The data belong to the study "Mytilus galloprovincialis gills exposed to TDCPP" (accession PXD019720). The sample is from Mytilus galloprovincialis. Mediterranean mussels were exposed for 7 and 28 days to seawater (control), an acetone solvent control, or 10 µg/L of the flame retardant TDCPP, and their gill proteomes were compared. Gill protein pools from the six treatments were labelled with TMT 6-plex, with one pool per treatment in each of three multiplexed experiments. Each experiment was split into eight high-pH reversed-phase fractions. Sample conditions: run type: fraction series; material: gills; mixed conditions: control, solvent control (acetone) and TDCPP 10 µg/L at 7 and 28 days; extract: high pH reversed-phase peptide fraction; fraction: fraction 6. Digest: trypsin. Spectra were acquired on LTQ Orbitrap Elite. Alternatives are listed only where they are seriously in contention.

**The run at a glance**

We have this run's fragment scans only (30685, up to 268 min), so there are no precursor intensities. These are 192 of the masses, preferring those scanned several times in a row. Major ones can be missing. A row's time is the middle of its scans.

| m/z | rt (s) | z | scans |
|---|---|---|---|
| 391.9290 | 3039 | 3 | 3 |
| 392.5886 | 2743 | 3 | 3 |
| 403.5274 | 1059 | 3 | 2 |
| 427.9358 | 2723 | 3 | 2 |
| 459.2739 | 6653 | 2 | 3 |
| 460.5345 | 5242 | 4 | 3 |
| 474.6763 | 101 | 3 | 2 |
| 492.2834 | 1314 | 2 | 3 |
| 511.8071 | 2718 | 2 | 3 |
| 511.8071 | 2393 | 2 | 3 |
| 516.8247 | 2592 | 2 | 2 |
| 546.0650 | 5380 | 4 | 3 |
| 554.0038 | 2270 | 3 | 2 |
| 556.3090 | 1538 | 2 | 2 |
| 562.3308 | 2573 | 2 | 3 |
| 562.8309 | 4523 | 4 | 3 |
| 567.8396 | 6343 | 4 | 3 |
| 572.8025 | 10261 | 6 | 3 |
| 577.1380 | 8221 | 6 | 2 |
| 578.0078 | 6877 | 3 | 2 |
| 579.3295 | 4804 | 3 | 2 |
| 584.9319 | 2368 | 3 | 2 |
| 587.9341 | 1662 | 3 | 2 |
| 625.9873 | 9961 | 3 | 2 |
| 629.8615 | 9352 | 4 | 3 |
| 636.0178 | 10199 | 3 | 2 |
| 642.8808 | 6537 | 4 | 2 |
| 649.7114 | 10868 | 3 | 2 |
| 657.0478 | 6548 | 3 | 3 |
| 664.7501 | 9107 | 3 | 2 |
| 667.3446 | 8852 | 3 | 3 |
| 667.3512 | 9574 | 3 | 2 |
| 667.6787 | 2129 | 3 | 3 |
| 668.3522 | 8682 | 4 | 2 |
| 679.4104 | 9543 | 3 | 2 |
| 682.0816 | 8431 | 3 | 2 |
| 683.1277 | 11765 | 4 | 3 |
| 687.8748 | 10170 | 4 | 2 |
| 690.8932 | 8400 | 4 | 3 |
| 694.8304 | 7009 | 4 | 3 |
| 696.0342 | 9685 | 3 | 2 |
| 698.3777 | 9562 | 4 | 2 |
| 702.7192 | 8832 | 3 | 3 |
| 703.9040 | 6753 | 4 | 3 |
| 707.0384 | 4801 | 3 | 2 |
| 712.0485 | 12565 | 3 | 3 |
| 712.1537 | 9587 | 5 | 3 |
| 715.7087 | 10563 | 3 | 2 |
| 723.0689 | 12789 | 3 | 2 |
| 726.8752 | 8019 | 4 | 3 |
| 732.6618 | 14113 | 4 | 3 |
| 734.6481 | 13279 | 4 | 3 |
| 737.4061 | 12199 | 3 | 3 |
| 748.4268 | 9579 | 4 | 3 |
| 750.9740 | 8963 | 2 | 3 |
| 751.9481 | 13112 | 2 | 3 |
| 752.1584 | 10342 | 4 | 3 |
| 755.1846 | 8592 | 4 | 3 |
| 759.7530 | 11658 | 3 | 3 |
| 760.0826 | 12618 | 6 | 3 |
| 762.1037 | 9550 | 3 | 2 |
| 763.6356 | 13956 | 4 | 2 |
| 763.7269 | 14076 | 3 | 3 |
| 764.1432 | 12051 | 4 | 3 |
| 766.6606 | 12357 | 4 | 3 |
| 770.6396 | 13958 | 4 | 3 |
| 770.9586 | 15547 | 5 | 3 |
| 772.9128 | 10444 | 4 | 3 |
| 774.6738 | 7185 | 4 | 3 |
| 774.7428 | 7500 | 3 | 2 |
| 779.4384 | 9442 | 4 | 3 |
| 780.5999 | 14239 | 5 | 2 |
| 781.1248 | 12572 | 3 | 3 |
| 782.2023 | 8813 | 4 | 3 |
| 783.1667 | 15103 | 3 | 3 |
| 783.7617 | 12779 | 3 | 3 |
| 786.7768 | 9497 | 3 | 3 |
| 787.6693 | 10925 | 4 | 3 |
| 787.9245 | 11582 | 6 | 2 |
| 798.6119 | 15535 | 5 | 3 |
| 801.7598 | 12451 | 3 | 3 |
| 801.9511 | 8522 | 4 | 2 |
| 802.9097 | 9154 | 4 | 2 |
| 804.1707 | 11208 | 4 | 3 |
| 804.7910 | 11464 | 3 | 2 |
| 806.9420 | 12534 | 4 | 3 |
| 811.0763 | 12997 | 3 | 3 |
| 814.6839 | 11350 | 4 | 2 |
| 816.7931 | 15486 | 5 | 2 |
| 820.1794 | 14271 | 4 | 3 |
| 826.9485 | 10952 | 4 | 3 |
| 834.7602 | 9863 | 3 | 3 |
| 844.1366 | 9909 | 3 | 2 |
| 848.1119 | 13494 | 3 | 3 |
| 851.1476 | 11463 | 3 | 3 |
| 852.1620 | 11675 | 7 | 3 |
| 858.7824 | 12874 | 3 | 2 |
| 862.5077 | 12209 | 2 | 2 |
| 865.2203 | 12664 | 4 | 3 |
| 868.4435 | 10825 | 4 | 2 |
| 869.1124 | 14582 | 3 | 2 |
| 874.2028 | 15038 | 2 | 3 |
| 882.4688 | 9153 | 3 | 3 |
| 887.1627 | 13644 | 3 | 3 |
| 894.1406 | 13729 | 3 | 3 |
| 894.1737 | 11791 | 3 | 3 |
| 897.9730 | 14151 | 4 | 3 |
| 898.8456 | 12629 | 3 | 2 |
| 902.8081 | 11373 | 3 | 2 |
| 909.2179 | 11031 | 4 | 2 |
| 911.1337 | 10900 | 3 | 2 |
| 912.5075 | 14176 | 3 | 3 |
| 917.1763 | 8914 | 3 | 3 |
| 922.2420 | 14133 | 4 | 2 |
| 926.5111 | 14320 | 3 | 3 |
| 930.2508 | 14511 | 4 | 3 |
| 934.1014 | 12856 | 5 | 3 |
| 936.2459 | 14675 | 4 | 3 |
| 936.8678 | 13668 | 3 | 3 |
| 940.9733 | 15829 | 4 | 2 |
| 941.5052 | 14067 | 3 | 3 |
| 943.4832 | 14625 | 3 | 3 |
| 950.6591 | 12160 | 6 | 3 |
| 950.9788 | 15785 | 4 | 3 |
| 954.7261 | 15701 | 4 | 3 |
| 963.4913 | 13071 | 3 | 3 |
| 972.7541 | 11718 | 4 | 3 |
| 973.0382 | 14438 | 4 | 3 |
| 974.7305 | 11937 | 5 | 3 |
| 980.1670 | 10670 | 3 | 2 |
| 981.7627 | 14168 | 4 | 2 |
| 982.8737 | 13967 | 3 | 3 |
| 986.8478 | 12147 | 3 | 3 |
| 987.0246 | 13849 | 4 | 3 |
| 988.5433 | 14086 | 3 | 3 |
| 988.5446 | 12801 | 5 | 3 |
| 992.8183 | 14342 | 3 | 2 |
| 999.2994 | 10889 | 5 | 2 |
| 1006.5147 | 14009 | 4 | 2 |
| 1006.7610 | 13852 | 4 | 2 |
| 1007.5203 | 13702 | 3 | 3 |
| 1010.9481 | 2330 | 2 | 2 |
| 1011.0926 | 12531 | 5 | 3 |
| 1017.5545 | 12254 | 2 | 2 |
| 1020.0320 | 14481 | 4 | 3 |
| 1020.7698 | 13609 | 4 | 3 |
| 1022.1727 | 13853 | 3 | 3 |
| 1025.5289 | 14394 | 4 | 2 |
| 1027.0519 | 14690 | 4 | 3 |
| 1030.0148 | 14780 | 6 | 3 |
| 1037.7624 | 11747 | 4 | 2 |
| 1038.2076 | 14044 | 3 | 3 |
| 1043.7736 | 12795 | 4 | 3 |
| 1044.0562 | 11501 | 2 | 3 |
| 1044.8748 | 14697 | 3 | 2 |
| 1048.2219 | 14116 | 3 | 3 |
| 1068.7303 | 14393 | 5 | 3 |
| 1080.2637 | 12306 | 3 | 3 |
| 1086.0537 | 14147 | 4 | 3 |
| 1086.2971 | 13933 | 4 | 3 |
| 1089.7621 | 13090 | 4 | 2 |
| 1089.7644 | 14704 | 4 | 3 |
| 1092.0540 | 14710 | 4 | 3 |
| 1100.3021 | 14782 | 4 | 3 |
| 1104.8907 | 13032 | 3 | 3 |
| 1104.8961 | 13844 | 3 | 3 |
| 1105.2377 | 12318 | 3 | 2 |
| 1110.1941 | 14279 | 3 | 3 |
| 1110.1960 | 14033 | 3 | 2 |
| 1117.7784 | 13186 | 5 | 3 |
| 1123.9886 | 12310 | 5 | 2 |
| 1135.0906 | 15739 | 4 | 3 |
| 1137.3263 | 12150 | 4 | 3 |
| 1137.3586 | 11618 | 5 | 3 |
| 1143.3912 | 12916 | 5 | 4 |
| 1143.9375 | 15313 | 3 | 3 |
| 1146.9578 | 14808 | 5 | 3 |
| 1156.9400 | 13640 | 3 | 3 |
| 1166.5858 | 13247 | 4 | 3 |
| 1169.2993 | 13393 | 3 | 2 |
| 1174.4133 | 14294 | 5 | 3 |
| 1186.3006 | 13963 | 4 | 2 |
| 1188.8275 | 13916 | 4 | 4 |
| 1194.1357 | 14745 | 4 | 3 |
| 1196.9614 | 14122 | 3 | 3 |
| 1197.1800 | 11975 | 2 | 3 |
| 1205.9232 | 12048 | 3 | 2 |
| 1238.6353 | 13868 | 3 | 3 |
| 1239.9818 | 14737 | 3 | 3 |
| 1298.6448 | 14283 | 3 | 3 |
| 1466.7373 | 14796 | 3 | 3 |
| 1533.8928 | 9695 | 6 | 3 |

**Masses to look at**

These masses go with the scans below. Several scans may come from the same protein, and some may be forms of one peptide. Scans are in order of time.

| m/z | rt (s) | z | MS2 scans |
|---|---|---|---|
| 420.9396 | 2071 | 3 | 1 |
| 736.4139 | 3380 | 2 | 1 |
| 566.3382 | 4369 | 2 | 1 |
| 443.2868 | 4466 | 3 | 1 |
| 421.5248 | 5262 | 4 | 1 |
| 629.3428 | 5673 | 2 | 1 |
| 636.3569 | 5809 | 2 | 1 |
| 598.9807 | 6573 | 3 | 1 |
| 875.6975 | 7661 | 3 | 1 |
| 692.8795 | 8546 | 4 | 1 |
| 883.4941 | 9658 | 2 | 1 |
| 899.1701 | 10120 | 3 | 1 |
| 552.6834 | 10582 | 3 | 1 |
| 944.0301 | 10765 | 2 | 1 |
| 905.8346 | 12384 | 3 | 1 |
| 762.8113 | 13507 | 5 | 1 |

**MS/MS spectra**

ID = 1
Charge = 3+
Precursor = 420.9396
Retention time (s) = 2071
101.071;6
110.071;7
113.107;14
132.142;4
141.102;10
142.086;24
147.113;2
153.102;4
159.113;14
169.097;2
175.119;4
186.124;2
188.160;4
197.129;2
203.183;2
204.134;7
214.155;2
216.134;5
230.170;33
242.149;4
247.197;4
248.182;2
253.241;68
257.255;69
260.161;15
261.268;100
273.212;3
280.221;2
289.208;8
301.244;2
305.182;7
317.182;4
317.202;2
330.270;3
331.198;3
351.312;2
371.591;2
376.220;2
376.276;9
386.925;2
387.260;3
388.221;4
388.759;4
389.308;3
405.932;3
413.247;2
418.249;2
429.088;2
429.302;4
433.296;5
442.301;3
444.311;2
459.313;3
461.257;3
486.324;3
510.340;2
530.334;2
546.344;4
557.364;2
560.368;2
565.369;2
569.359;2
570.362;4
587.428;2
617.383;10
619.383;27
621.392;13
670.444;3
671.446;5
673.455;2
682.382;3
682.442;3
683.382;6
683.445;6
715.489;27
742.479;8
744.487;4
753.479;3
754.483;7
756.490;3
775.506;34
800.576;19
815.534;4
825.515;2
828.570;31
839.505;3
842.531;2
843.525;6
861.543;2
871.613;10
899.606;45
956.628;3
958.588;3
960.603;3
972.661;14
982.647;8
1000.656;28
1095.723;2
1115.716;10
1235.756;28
Peak labels: none
Peptide call: unassigned

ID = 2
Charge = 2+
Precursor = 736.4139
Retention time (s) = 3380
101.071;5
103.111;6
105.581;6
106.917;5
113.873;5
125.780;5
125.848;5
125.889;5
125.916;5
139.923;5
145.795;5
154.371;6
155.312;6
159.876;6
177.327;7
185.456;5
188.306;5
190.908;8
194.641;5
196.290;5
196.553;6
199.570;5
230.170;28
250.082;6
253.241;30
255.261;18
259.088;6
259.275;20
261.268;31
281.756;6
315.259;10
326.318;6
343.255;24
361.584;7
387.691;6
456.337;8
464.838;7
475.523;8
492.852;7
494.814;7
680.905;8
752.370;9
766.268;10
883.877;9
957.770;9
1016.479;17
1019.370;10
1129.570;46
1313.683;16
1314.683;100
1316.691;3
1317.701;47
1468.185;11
Peak labels: none
Peptide call: no confident match

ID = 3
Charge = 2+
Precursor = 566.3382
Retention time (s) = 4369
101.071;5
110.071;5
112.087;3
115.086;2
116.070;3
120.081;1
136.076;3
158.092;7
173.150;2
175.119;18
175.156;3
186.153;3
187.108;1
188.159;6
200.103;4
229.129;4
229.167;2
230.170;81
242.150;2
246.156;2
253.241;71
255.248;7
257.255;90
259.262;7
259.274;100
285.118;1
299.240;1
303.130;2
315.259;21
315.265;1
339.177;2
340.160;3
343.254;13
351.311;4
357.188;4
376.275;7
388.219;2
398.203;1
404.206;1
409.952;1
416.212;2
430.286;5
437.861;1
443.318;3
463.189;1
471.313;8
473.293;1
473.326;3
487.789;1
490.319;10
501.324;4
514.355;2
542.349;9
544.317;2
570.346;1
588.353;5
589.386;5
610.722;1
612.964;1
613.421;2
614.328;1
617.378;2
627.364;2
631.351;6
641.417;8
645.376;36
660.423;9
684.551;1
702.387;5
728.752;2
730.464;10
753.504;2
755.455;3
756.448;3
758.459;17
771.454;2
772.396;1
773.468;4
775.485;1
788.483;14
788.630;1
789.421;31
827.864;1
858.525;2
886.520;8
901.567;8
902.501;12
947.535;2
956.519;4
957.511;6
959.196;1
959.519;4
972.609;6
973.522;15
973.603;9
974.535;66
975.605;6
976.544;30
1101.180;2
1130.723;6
Peak labels:
- 175.119: y1
- 246.156: y2
- 544.317: y5
- 631.351: y6
- 702.387: y7
- 789.421: y8
- 343.254: b1
- 430.286: b2
- 501.324: b3
- 588.353: b4
- 645.376: b5
- 758.459: b6
- 886.520: b7
- 158.092: y1-NH3
- 229.129: y2-NH3
- 357.188: y3-NH3
- 614.328: y6-NH3
- 772.396: y8-NH3
- 570.346: b4-H2O
- 627.364: b5-H2O
- 315.259: a1
- 473.326: a3
- 617.378: a5
- 730.464: a6
- 858.525: a7
- 303.130: SASG internal
- 101.071: immonium Q
- 112.087: immonium R-NH3
- 230.170: cleaved tag
Peptide call: [TMT6plex]-ISASGLQAR
Confidence: very high, 99%
Next best: nothing close
Protein: protein-tyrosine-phosphatase (MGAL_10B073962, A0A8B6CWI5)

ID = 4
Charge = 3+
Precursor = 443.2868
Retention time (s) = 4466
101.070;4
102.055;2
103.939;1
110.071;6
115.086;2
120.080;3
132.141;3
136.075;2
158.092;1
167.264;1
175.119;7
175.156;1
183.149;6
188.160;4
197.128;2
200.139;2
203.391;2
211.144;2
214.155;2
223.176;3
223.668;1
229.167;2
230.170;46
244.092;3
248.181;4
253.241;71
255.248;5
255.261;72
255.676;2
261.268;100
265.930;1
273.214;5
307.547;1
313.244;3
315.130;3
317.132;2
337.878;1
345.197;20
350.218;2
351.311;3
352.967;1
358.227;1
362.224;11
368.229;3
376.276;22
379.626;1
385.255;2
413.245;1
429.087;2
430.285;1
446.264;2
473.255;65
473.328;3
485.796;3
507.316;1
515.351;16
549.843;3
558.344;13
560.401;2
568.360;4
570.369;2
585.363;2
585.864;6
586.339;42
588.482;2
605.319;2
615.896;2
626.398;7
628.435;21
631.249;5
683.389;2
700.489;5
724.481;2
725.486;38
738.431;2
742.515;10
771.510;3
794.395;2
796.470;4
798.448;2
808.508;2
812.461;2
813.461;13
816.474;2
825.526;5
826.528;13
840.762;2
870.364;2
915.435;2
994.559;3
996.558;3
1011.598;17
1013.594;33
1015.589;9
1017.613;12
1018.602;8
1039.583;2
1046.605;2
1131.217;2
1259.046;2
Peak labels:
- 376.276: y1
- 742.515: y4
- 345.197: b1
- 473.255: b2
- 586.339: b3
- 683.389: b4
- 796.470: b5
- 515.351: y2-NH3
- 628.435: y3-NH3
- 725.486: y4-NH3
- 558.344: a3
- 101.070: immonium Q
- 230.170: cleaved tag
Peptide call: [TMT6plex]-DQLPIRK[TMT6plex]
Confidence: moderate, 75%
Next best: nothing close
Protein: Fibrillin 1 (MGAL_10B052405, A0A8B6FCU4), if the peptide is right

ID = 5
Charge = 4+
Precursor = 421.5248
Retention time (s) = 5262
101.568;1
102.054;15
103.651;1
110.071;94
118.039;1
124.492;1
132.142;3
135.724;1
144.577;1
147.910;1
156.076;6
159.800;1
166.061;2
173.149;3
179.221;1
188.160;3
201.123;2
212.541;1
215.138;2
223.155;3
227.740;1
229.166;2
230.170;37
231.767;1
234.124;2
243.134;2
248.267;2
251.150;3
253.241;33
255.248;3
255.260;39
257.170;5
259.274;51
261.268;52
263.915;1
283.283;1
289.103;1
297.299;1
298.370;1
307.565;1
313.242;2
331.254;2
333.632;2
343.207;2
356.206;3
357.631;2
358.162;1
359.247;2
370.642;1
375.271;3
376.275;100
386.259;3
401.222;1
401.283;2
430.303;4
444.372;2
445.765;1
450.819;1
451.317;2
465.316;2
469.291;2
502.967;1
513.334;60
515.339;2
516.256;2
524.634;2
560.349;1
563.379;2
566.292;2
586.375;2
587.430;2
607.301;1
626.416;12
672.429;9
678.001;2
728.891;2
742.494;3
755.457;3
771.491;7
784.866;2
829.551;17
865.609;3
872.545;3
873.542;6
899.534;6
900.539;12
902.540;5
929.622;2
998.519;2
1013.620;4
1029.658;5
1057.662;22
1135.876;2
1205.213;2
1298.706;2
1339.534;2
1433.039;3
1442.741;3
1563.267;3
Peak labels:
- 376.275: y1
- 513.334: y2
- 257.170: y2^2+
- 626.416: y3
- 755.457: y4
- 587.430: b1
- 829.551: b3
- 1057.662: b5
- 359.247: y1-NH3
- 215.138: IE-CO internal
- 223.155: LH-CO internal
- 243.134: IE internal
- 251.150: LH internal
- 358.162: EVE internal
- 102.054: immonium E
- 110.071: immonium H
- 230.170: cleaved tag
Peptide call: [TMT6plex]-K[TMT6plex]IEVELHK[TMT6plex]
Confidence: very high, 99%
Next best: nothing close
Protein: Dynein regulatory complex subunit 3 (MGAL_10B047733, A0A8B6DGN3)

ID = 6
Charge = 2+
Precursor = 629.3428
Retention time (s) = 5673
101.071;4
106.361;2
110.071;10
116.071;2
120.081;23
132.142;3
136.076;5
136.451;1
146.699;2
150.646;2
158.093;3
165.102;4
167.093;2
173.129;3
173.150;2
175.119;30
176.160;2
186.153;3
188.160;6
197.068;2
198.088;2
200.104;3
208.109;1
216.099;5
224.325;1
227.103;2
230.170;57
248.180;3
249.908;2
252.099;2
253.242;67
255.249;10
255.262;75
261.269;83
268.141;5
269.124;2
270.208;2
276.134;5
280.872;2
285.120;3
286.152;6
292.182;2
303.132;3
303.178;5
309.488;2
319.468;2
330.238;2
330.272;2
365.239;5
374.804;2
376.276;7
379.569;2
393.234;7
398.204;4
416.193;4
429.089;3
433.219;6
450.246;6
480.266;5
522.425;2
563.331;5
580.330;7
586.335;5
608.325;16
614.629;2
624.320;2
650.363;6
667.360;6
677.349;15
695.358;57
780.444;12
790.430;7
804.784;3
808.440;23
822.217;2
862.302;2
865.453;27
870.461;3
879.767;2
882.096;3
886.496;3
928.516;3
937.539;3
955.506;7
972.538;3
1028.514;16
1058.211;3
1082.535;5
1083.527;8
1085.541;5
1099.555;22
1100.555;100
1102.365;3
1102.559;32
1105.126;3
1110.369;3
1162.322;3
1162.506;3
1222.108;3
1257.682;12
Peak labels:
- 175.119: y1
- 303.178: y2
- 450.246: y3
- 563.331: y4
- 650.363: y5
- 865.453: y7
- 393.234: b1
- 480.266: b2
- 608.325: b3
- 695.358: b4
- 808.440: b5
- 955.506: b6
- 158.093: y1-NH3
- 286.152: y2-NH3
- 433.219: y3-NH3
- 677.349: b4-H2O
- 790.430: b5-H2O
- 365.239: a1
- 580.330: a3
- 667.360: a4
- 780.444: a5
- 1257.682: p
- 285.120: SQS-H2O internal
- 303.132: SQS internal
- 101.071: immonium Q
- 120.081: immonium F
- 136.076: immonium Y
- 230.170: cleaved tag
Peptide call: [TMT6plex]-YSQSIFQR
Confidence: very high, 99%
Next best: nothing close
Protein: Cilia- and flagella-associated protein 251 (MGAL_10B054401, A0A8B6G643)

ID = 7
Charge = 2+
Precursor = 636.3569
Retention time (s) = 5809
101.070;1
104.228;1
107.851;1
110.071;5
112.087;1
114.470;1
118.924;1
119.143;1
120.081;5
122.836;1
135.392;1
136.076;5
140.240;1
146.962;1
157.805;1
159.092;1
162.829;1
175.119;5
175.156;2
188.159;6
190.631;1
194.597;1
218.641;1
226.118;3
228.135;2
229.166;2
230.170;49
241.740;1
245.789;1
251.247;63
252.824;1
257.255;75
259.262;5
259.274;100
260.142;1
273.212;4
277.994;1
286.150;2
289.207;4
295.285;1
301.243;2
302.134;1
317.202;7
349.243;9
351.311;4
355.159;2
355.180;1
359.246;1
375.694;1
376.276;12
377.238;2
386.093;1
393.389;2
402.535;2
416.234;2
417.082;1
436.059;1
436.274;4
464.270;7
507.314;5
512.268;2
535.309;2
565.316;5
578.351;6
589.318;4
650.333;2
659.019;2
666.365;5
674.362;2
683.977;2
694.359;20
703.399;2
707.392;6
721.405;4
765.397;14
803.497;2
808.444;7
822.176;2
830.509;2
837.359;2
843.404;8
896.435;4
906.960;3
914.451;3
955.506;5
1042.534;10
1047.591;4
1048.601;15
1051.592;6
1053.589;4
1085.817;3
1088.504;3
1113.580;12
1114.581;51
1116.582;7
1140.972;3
Peak labels:
- 376.276: y1
- 507.314: y2
- 578.351: y3
- 707.392: y4
- 808.444: y5
- 955.506: y6
- 317.202: b1
- 464.270: b2
- 565.316: b3
- 694.359: b4
- 765.397: b5
- 896.435: b6
- 359.246: y1-NH3
- 289.207: a1
- 436.274: a2
- 666.365: a4
- 120.081: immonium F
- 230.170: cleaved tag
Peptide call: [TMT6plex]-SFTEAMK[TMT6plex]
Confidence: very high, 99%
Next best: nothing close
Protein: Enolase (MGAL_10B060766, A0A8B6C2P9)

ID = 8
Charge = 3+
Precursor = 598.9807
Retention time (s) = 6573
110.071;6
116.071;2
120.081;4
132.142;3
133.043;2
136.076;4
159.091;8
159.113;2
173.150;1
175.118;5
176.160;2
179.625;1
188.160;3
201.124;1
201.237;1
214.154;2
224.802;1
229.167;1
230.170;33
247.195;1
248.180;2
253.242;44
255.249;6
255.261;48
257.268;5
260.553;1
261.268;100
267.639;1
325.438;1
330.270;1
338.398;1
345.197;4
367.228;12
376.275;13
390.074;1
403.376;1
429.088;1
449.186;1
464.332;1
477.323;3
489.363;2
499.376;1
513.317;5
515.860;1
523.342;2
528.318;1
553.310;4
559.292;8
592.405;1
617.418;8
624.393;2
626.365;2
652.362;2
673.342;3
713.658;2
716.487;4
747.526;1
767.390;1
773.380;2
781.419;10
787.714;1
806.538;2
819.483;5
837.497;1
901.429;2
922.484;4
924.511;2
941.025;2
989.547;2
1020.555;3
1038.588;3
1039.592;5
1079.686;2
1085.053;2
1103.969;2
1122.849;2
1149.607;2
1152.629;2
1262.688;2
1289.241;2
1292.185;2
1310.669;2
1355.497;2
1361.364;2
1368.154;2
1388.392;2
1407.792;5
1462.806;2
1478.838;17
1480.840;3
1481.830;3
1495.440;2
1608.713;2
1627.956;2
Peak labels:
- 175.118: y1
- 513.317: y4
- 673.342: y5
- 901.429: y7
- 367.228: b1
- 553.310: b2
- 781.419: b4
- 110.071: immonium H
- 133.043: immonium C(cam)
- 159.091: immonium W
- 230.170: cleaved tag
Peptide call: [TMT6plex]-HWIDINNC[Carbamidomethyl]PLQR
Confidence: moderate, 75%
Next best: nothing close
Protein: Tyrosinase (MGAL_10B001462, A0A8B6DKK3), if the peptide is right

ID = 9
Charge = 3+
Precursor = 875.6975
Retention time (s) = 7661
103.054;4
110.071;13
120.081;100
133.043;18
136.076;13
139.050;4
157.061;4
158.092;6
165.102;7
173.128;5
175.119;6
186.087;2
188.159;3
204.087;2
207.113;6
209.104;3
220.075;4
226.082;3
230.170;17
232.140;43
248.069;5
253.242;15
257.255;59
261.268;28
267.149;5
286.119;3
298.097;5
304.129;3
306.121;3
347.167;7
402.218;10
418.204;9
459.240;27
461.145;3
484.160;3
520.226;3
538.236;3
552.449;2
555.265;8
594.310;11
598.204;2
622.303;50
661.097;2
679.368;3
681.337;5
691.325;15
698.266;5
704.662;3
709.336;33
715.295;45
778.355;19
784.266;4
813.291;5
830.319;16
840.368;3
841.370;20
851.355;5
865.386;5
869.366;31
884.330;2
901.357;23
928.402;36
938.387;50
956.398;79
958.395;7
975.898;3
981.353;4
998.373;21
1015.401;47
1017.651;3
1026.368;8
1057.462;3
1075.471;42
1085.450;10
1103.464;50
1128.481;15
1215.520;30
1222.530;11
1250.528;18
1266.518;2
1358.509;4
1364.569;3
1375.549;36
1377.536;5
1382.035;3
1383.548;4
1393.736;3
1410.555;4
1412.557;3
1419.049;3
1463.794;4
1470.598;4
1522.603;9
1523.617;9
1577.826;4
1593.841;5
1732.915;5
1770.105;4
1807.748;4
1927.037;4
Peak labels:
- 175.119: y1
- 232.140: y2
- 347.167: y3
- 418.204: y4
- 555.265: y5
- 715.295: y6
- 830.319: y7
- 901.357: y8
- 1015.401: y9
- 1128.481: y10
- 1215.520: y11
- 1375.549: y12
- 1522.603: y13
- 402.218: b2
- 459.240: b3
- 622.303: b4
- 709.336: b5
- 869.366: b6
- 956.398: b7
- 1103.464: b8
- 1250.528: b9
- 1410.555: b10
- 158.092: y1-NH3
- 538.236: y5-NH3
- 698.266: y6-NH3
- 813.291: y7-NH3
- 884.330: y8-NH3
- 998.373: y9-NH3
- 1358.509: y12-NH3
- 691.325: b5-H2O
- 851.355: b6-H2O
- 938.387: b7-H2O
- 1085.450: b8-H2O
- 594.310: a4
- 681.337: a5
- 841.370: a6
- 928.402: a7
- 1075.471: a8
- 186.087: NA internal
- 209.104: HA internal
- 220.075: SC[Carbamidomethyl]-CO internal
- 248.069: SC[Carbamidomethyl] internal
- 298.097: C[Carbamidomethyl]H internal
- 461.145: NADC[Carbamidomethyl] internal
- 484.160: ADC[Carbamidomethyl]H internal
- 110.071: immonium H
- 120.081: immonium F
- 133.043: immonium C(cam)
- 136.076: immonium Y
- 230.170: cleaved tag
- 1523.617: y13 13C
Peptide call: [TMT6plex]-GDGYSC[Carbamidomethyl]SFFC[Carbamidomethyl]SINADC[Carbamidomethyl]HADGR
Confidence: very high, 99%
Next best: nothing close
Protein: Fibrillin 1 (MGAL_10B052405, A0A8B6FCU4)

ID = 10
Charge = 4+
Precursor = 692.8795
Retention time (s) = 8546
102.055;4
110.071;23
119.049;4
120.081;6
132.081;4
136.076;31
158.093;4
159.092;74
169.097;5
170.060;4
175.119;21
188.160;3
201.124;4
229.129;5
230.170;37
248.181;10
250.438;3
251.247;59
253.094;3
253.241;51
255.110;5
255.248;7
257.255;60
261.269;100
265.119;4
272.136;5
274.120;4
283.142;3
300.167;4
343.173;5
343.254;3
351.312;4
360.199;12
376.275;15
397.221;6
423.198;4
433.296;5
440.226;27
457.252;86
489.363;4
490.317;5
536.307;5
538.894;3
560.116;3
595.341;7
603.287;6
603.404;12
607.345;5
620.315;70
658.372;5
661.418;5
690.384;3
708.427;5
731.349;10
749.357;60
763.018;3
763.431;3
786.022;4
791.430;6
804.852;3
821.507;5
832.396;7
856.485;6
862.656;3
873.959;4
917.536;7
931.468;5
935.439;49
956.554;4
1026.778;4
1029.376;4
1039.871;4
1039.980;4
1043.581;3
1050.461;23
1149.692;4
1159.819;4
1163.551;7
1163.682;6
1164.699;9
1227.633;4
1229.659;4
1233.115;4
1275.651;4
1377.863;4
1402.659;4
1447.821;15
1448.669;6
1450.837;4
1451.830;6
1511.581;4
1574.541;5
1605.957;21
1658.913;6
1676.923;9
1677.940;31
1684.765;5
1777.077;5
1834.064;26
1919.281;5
Peak labels:
- 175.119: y1
- 360.199: y3
- 457.252: y4
- 229.129: y4^2+
- 620.315: y5
- 749.357: y6
- 935.439: y7
- 1050.461: y8
- 1163.551: y9
- 1448.669: y12
- 603.404: b4^2+
- 1605.957: b8
- 1834.064: b10
- 917.536: b10^2+
- 158.093: y1-NH3
- 272.136: y2-NH3
- 343.173: y3-NH3
- 440.226: y4-NH3
- 603.287: y5-NH3
- 731.349: y6-H2O
- 169.097: PA internal
- 283.142: PAN internal
- 102.055: immonium E
- 120.081: immonium F
- 136.076: immonium Y
- 159.092: immonium W
- 230.170: cleaved tag
Peptide call: [TMT6plex]-K[TMT6plex]NK[TMT6plex]FDGLDLDWEYPANR
Confidence: very high, 99%
Next best: nothing close
Protein: Chitinase (MGAL_10B011219, A0A8B6E560)

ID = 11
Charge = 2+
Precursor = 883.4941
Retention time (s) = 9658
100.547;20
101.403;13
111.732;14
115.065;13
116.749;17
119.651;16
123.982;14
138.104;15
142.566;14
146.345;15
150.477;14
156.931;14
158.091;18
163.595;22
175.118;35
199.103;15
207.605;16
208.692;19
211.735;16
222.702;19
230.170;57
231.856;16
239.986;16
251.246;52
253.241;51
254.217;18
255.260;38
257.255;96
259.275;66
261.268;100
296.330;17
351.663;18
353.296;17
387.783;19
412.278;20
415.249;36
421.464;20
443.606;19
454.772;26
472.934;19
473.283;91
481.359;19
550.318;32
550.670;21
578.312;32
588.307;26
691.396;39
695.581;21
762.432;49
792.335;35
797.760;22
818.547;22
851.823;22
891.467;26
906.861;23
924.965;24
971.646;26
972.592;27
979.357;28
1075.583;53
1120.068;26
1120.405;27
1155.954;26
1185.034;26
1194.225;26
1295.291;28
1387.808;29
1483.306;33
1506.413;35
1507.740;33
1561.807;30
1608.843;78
Peak labels:
- 175.118: y1
- 473.283: y4
- 588.307: y5
- 891.467: y8
- 1075.583: y10
- 415.249: b2
- 578.312: b3
- 691.396: b4
- 762.432: b5
- 158.091: y1-NH3
- 550.318: a3
- 230.170: cleaved tag
Peptide call: [TMT6plex]-GQYIAIGFVN[Deamidated]GQLR
Confidence: very high, 99%
Next best: nothing close
Protein: Cilia- and flagella-associated protein 251 (MGAL_10B054401, A0A8B6G643)

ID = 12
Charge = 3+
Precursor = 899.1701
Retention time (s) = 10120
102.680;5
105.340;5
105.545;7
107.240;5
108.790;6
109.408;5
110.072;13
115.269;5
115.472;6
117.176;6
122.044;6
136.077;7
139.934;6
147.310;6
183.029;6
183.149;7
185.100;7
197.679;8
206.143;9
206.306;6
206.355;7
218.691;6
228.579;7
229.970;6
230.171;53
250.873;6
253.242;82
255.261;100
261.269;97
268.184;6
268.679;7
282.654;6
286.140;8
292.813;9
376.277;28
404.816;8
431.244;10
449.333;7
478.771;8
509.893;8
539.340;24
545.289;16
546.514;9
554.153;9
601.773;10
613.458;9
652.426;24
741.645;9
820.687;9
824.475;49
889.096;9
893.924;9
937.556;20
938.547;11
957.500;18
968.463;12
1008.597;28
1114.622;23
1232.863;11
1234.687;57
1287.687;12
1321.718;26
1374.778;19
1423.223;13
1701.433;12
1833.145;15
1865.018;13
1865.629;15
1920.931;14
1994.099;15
Peak labels:
- 376.277: y1
- 539.340: y2
- 652.426: y3
- 824.475: y5
- 937.556: y6
- 1008.597: y7
- 1234.687: y9
- 1321.718: y10
- 431.244: b2
- 545.289: b3
- 1114.622: b6
- 1374.778: b8
- 286.140: LGD internal
- 136.077: immonium Y
- 230.171: cleaved tag
Peptide call: [TMT6plex]-NSNPK[TMT6plex]DFLSPEALGDLYK[TMT6plex]
Confidence: very high, 99%
Next best: nothing close
Protein: Enolase (MGAL_10B060766, A0A8B6C2P9)

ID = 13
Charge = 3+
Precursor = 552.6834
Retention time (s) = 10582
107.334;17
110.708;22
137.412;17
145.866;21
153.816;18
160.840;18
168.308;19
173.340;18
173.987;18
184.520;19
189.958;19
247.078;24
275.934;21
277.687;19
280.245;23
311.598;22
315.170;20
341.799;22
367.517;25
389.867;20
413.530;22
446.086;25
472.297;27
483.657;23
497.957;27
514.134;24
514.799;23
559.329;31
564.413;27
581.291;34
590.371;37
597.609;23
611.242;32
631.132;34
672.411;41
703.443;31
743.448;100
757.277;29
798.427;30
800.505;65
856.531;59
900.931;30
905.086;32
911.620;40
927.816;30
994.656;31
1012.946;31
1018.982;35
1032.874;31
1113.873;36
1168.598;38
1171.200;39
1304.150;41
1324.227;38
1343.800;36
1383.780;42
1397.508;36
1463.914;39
Peak labels:
- 590.371: y3
- 800.505: y5
- 559.329: b3
- 672.411: b4
- 743.448: b5
- 856.531: b6
Peptide call: [TMT6plex]-LSEIALPIVDK[TMT6plex]
Confidence: very high, 99%
Next best: nothing close
Protein: Dynein regulatory complex subunit 3 (MGAL_10B047733, A0A8B6DGN3)

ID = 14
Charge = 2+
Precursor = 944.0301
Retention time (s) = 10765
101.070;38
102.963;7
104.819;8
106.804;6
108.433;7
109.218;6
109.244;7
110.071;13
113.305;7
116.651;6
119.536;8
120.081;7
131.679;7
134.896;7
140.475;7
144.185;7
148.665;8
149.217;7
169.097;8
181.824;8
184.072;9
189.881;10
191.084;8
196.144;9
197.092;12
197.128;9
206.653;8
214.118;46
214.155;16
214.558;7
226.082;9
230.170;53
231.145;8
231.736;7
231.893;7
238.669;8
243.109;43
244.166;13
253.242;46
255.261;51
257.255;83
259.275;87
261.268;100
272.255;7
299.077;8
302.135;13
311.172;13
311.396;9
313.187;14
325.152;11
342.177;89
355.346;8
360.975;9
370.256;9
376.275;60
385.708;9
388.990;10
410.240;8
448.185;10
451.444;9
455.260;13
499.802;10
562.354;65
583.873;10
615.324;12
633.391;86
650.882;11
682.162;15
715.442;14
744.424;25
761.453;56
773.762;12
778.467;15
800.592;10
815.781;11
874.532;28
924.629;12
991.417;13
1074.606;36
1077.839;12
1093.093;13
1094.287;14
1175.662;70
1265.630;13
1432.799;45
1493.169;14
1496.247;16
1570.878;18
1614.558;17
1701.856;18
Peak labels:
- 376.275: y1
- 562.354: y2
- 633.391: y3
- 761.453: y4
- 874.532: y5
- 1074.606: y7
- 1175.662: y8
- 1432.799: y11
- 214.118: b2
- 342.177: b3
- 455.260: b4
- 744.424: y4-NH3
- 197.092: b2-NH3
- 325.152: b3-NH3
- 302.135: TEA internal
- 313.187: AIQ internal
- 101.070: immonium Q
- 230.170: cleaved tag
Peptide call: VNQIGSITEAIQAWK[TMT6plex]
Confidence: very high, 99%
Next best: nothing close
Protein: Enolase (MGAL_10B060766, A0A8B6C2P9)

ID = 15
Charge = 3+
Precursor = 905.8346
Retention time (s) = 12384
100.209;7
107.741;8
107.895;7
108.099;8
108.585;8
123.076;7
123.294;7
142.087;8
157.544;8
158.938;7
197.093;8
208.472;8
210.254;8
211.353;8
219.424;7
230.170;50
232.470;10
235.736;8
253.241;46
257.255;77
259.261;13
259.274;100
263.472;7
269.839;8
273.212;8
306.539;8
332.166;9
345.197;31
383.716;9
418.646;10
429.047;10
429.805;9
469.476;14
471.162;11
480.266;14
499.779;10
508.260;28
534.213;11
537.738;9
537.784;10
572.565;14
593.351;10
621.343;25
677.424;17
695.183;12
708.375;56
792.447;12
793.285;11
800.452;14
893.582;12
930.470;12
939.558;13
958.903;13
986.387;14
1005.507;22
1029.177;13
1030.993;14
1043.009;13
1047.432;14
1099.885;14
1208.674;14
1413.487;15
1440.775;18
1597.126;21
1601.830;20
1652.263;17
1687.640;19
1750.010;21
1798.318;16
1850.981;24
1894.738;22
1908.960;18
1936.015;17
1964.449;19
Peak labels:
- 677.424: y4
- 792.447: y5
- 345.197: b1
- 508.260: b2
- 621.343: b3
- 708.375: b4
- 1005.507: b7
- 480.266: a2
- 593.351: a3
- 230.170: cleaved tag
Peptide call: [TMT6plex]-DYLSPEALGDLYK[TMT6plex]DMVAK[TMT6plex]
Confidence: high, 90%
Next best: nothing close
Protein: a variant or close relative of Enolase (MGAL_10B060766, A0A8B6C2P9)

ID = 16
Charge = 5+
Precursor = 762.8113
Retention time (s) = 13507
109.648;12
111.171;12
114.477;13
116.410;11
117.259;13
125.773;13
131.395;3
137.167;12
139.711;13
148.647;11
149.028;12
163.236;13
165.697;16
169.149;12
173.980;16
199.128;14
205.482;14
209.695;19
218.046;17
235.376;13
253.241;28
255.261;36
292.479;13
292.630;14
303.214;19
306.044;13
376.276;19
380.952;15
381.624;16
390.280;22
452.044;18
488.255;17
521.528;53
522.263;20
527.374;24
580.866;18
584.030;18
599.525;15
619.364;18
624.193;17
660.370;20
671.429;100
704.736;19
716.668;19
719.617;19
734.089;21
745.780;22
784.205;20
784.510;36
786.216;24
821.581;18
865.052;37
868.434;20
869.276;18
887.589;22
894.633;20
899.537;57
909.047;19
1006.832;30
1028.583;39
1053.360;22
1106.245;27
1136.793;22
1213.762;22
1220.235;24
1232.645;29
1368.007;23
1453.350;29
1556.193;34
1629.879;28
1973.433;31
Peak labels:
- 376.276: y1
- 527.374: b3
- 671.429: b5
- 784.510: b6
- 899.537: b7
- 1028.583: b8
- 1629.879: b14
Peptide call: [TMT6plex]-LLASGLDESDQTAVDQFLLSLDGTENK[TMT6plex]DK[TMT6plex]
Confidence: high, 90%
Next best: nothing close
Protein: Enolase (MGAL_10B060766, A0A8B6C2P9)

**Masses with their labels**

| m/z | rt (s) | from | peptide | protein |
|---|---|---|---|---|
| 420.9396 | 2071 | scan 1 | unlabelled | - |
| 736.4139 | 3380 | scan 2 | unlabelled | - |
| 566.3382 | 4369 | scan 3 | [TMT6plex]-ISASGLQAR | protein-tyrosine-phosphatase (A0A8B6CWI5) |
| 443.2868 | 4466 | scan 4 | [TMT6plex]-DQLPIRK[TMT6plex] (uncertain) | Fibrillin 1 (A0A8B6FCU4), if the peptide is right |
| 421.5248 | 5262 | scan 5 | [TMT6plex]-K[TMT6plex]IEVELHK[TMT6plex] | Dynein regulatory complex subunit 3 (A0A8B6DGN3) |
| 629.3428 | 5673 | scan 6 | [TMT6plex]-YSQSIFQR | Cilia- and flagella-associated protein 251 (A0A8B6G643) |
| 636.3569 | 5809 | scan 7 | [TMT6plex]-SFTEAMK[TMT6plex] | Enolase (A0A8B6C2P9) |
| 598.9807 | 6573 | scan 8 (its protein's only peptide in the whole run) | [TMT6plex]-HWIDINNC[Carbamidomethyl]PLQR (uncertain) | Tyrosinase (A0A8B6DKK3), if the peptide is right (rests on one peptide) |
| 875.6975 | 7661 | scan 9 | [TMT6plex]-GDGYSC[Carbamidomethyl]SFFC[Carbamidomethyl]SINADC[Carbamidomethyl]HADGR | Fibrillin 1 (A0A8B6FCU4) |
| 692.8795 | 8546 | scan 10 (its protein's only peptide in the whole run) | [TMT6plex]-K[TMT6plex]NK[TMT6plex]FDGLDLDWEYPANR | Chitinase (A0A8B6E560) (rests on one peptide) |
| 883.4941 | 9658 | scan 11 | [TMT6plex]-GQYIAIGFVN[Deamidated]GQLR | Cilia- and flagella-associated protein 251 (A0A8B6G643) |
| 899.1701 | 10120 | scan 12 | [TMT6plex]-NSNPK[TMT6plex]DFLSPEALGDLYK[TMT6plex] | Enolase (A0A8B6C2P9) |
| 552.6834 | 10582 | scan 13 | [TMT6plex]-LSEIALPIVDK[TMT6plex] | Dynein regulatory complex subunit 3 (A0A8B6DGN3) |
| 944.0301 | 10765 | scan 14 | VNQIGSITEAIQAWK[TMT6plex] | Enolase (A0A8B6C2P9) |
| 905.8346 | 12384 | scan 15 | [TMT6plex]-DYLSPEALGDLYK[TMT6plex]DMVAK[TMT6plex] | a variant or close relative of Enolase (A0A8B6C2P9) |
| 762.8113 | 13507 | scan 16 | [TMT6plex]-LLASGLDESDQTAVDQFLLSLDGTENK[TMT6plex]DK[TMT6plex] | Enolase (A0A8B6C2P9) |

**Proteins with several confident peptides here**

- Scans 5 and 13: 2 peptides of Dynein regulatory complex subunit 3 (MGAL_10B047733, A0A8B6DGN3). These scans cover residues 236-243 and 422-432 of its 531 residues.
- Scans 6 and 11: 2 peptides of Cilia- and flagella-associated protein 251 (MGAL_10B054401, A0A8B6G643). These scans cover residues 405-412 and 619-632 of its 1025 residues.
- Scans 7, 12, 14, 15 and 16: 5 peptides of Enolase (MGAL_10B060766, A0A8B6C2P9) or of its close relatives.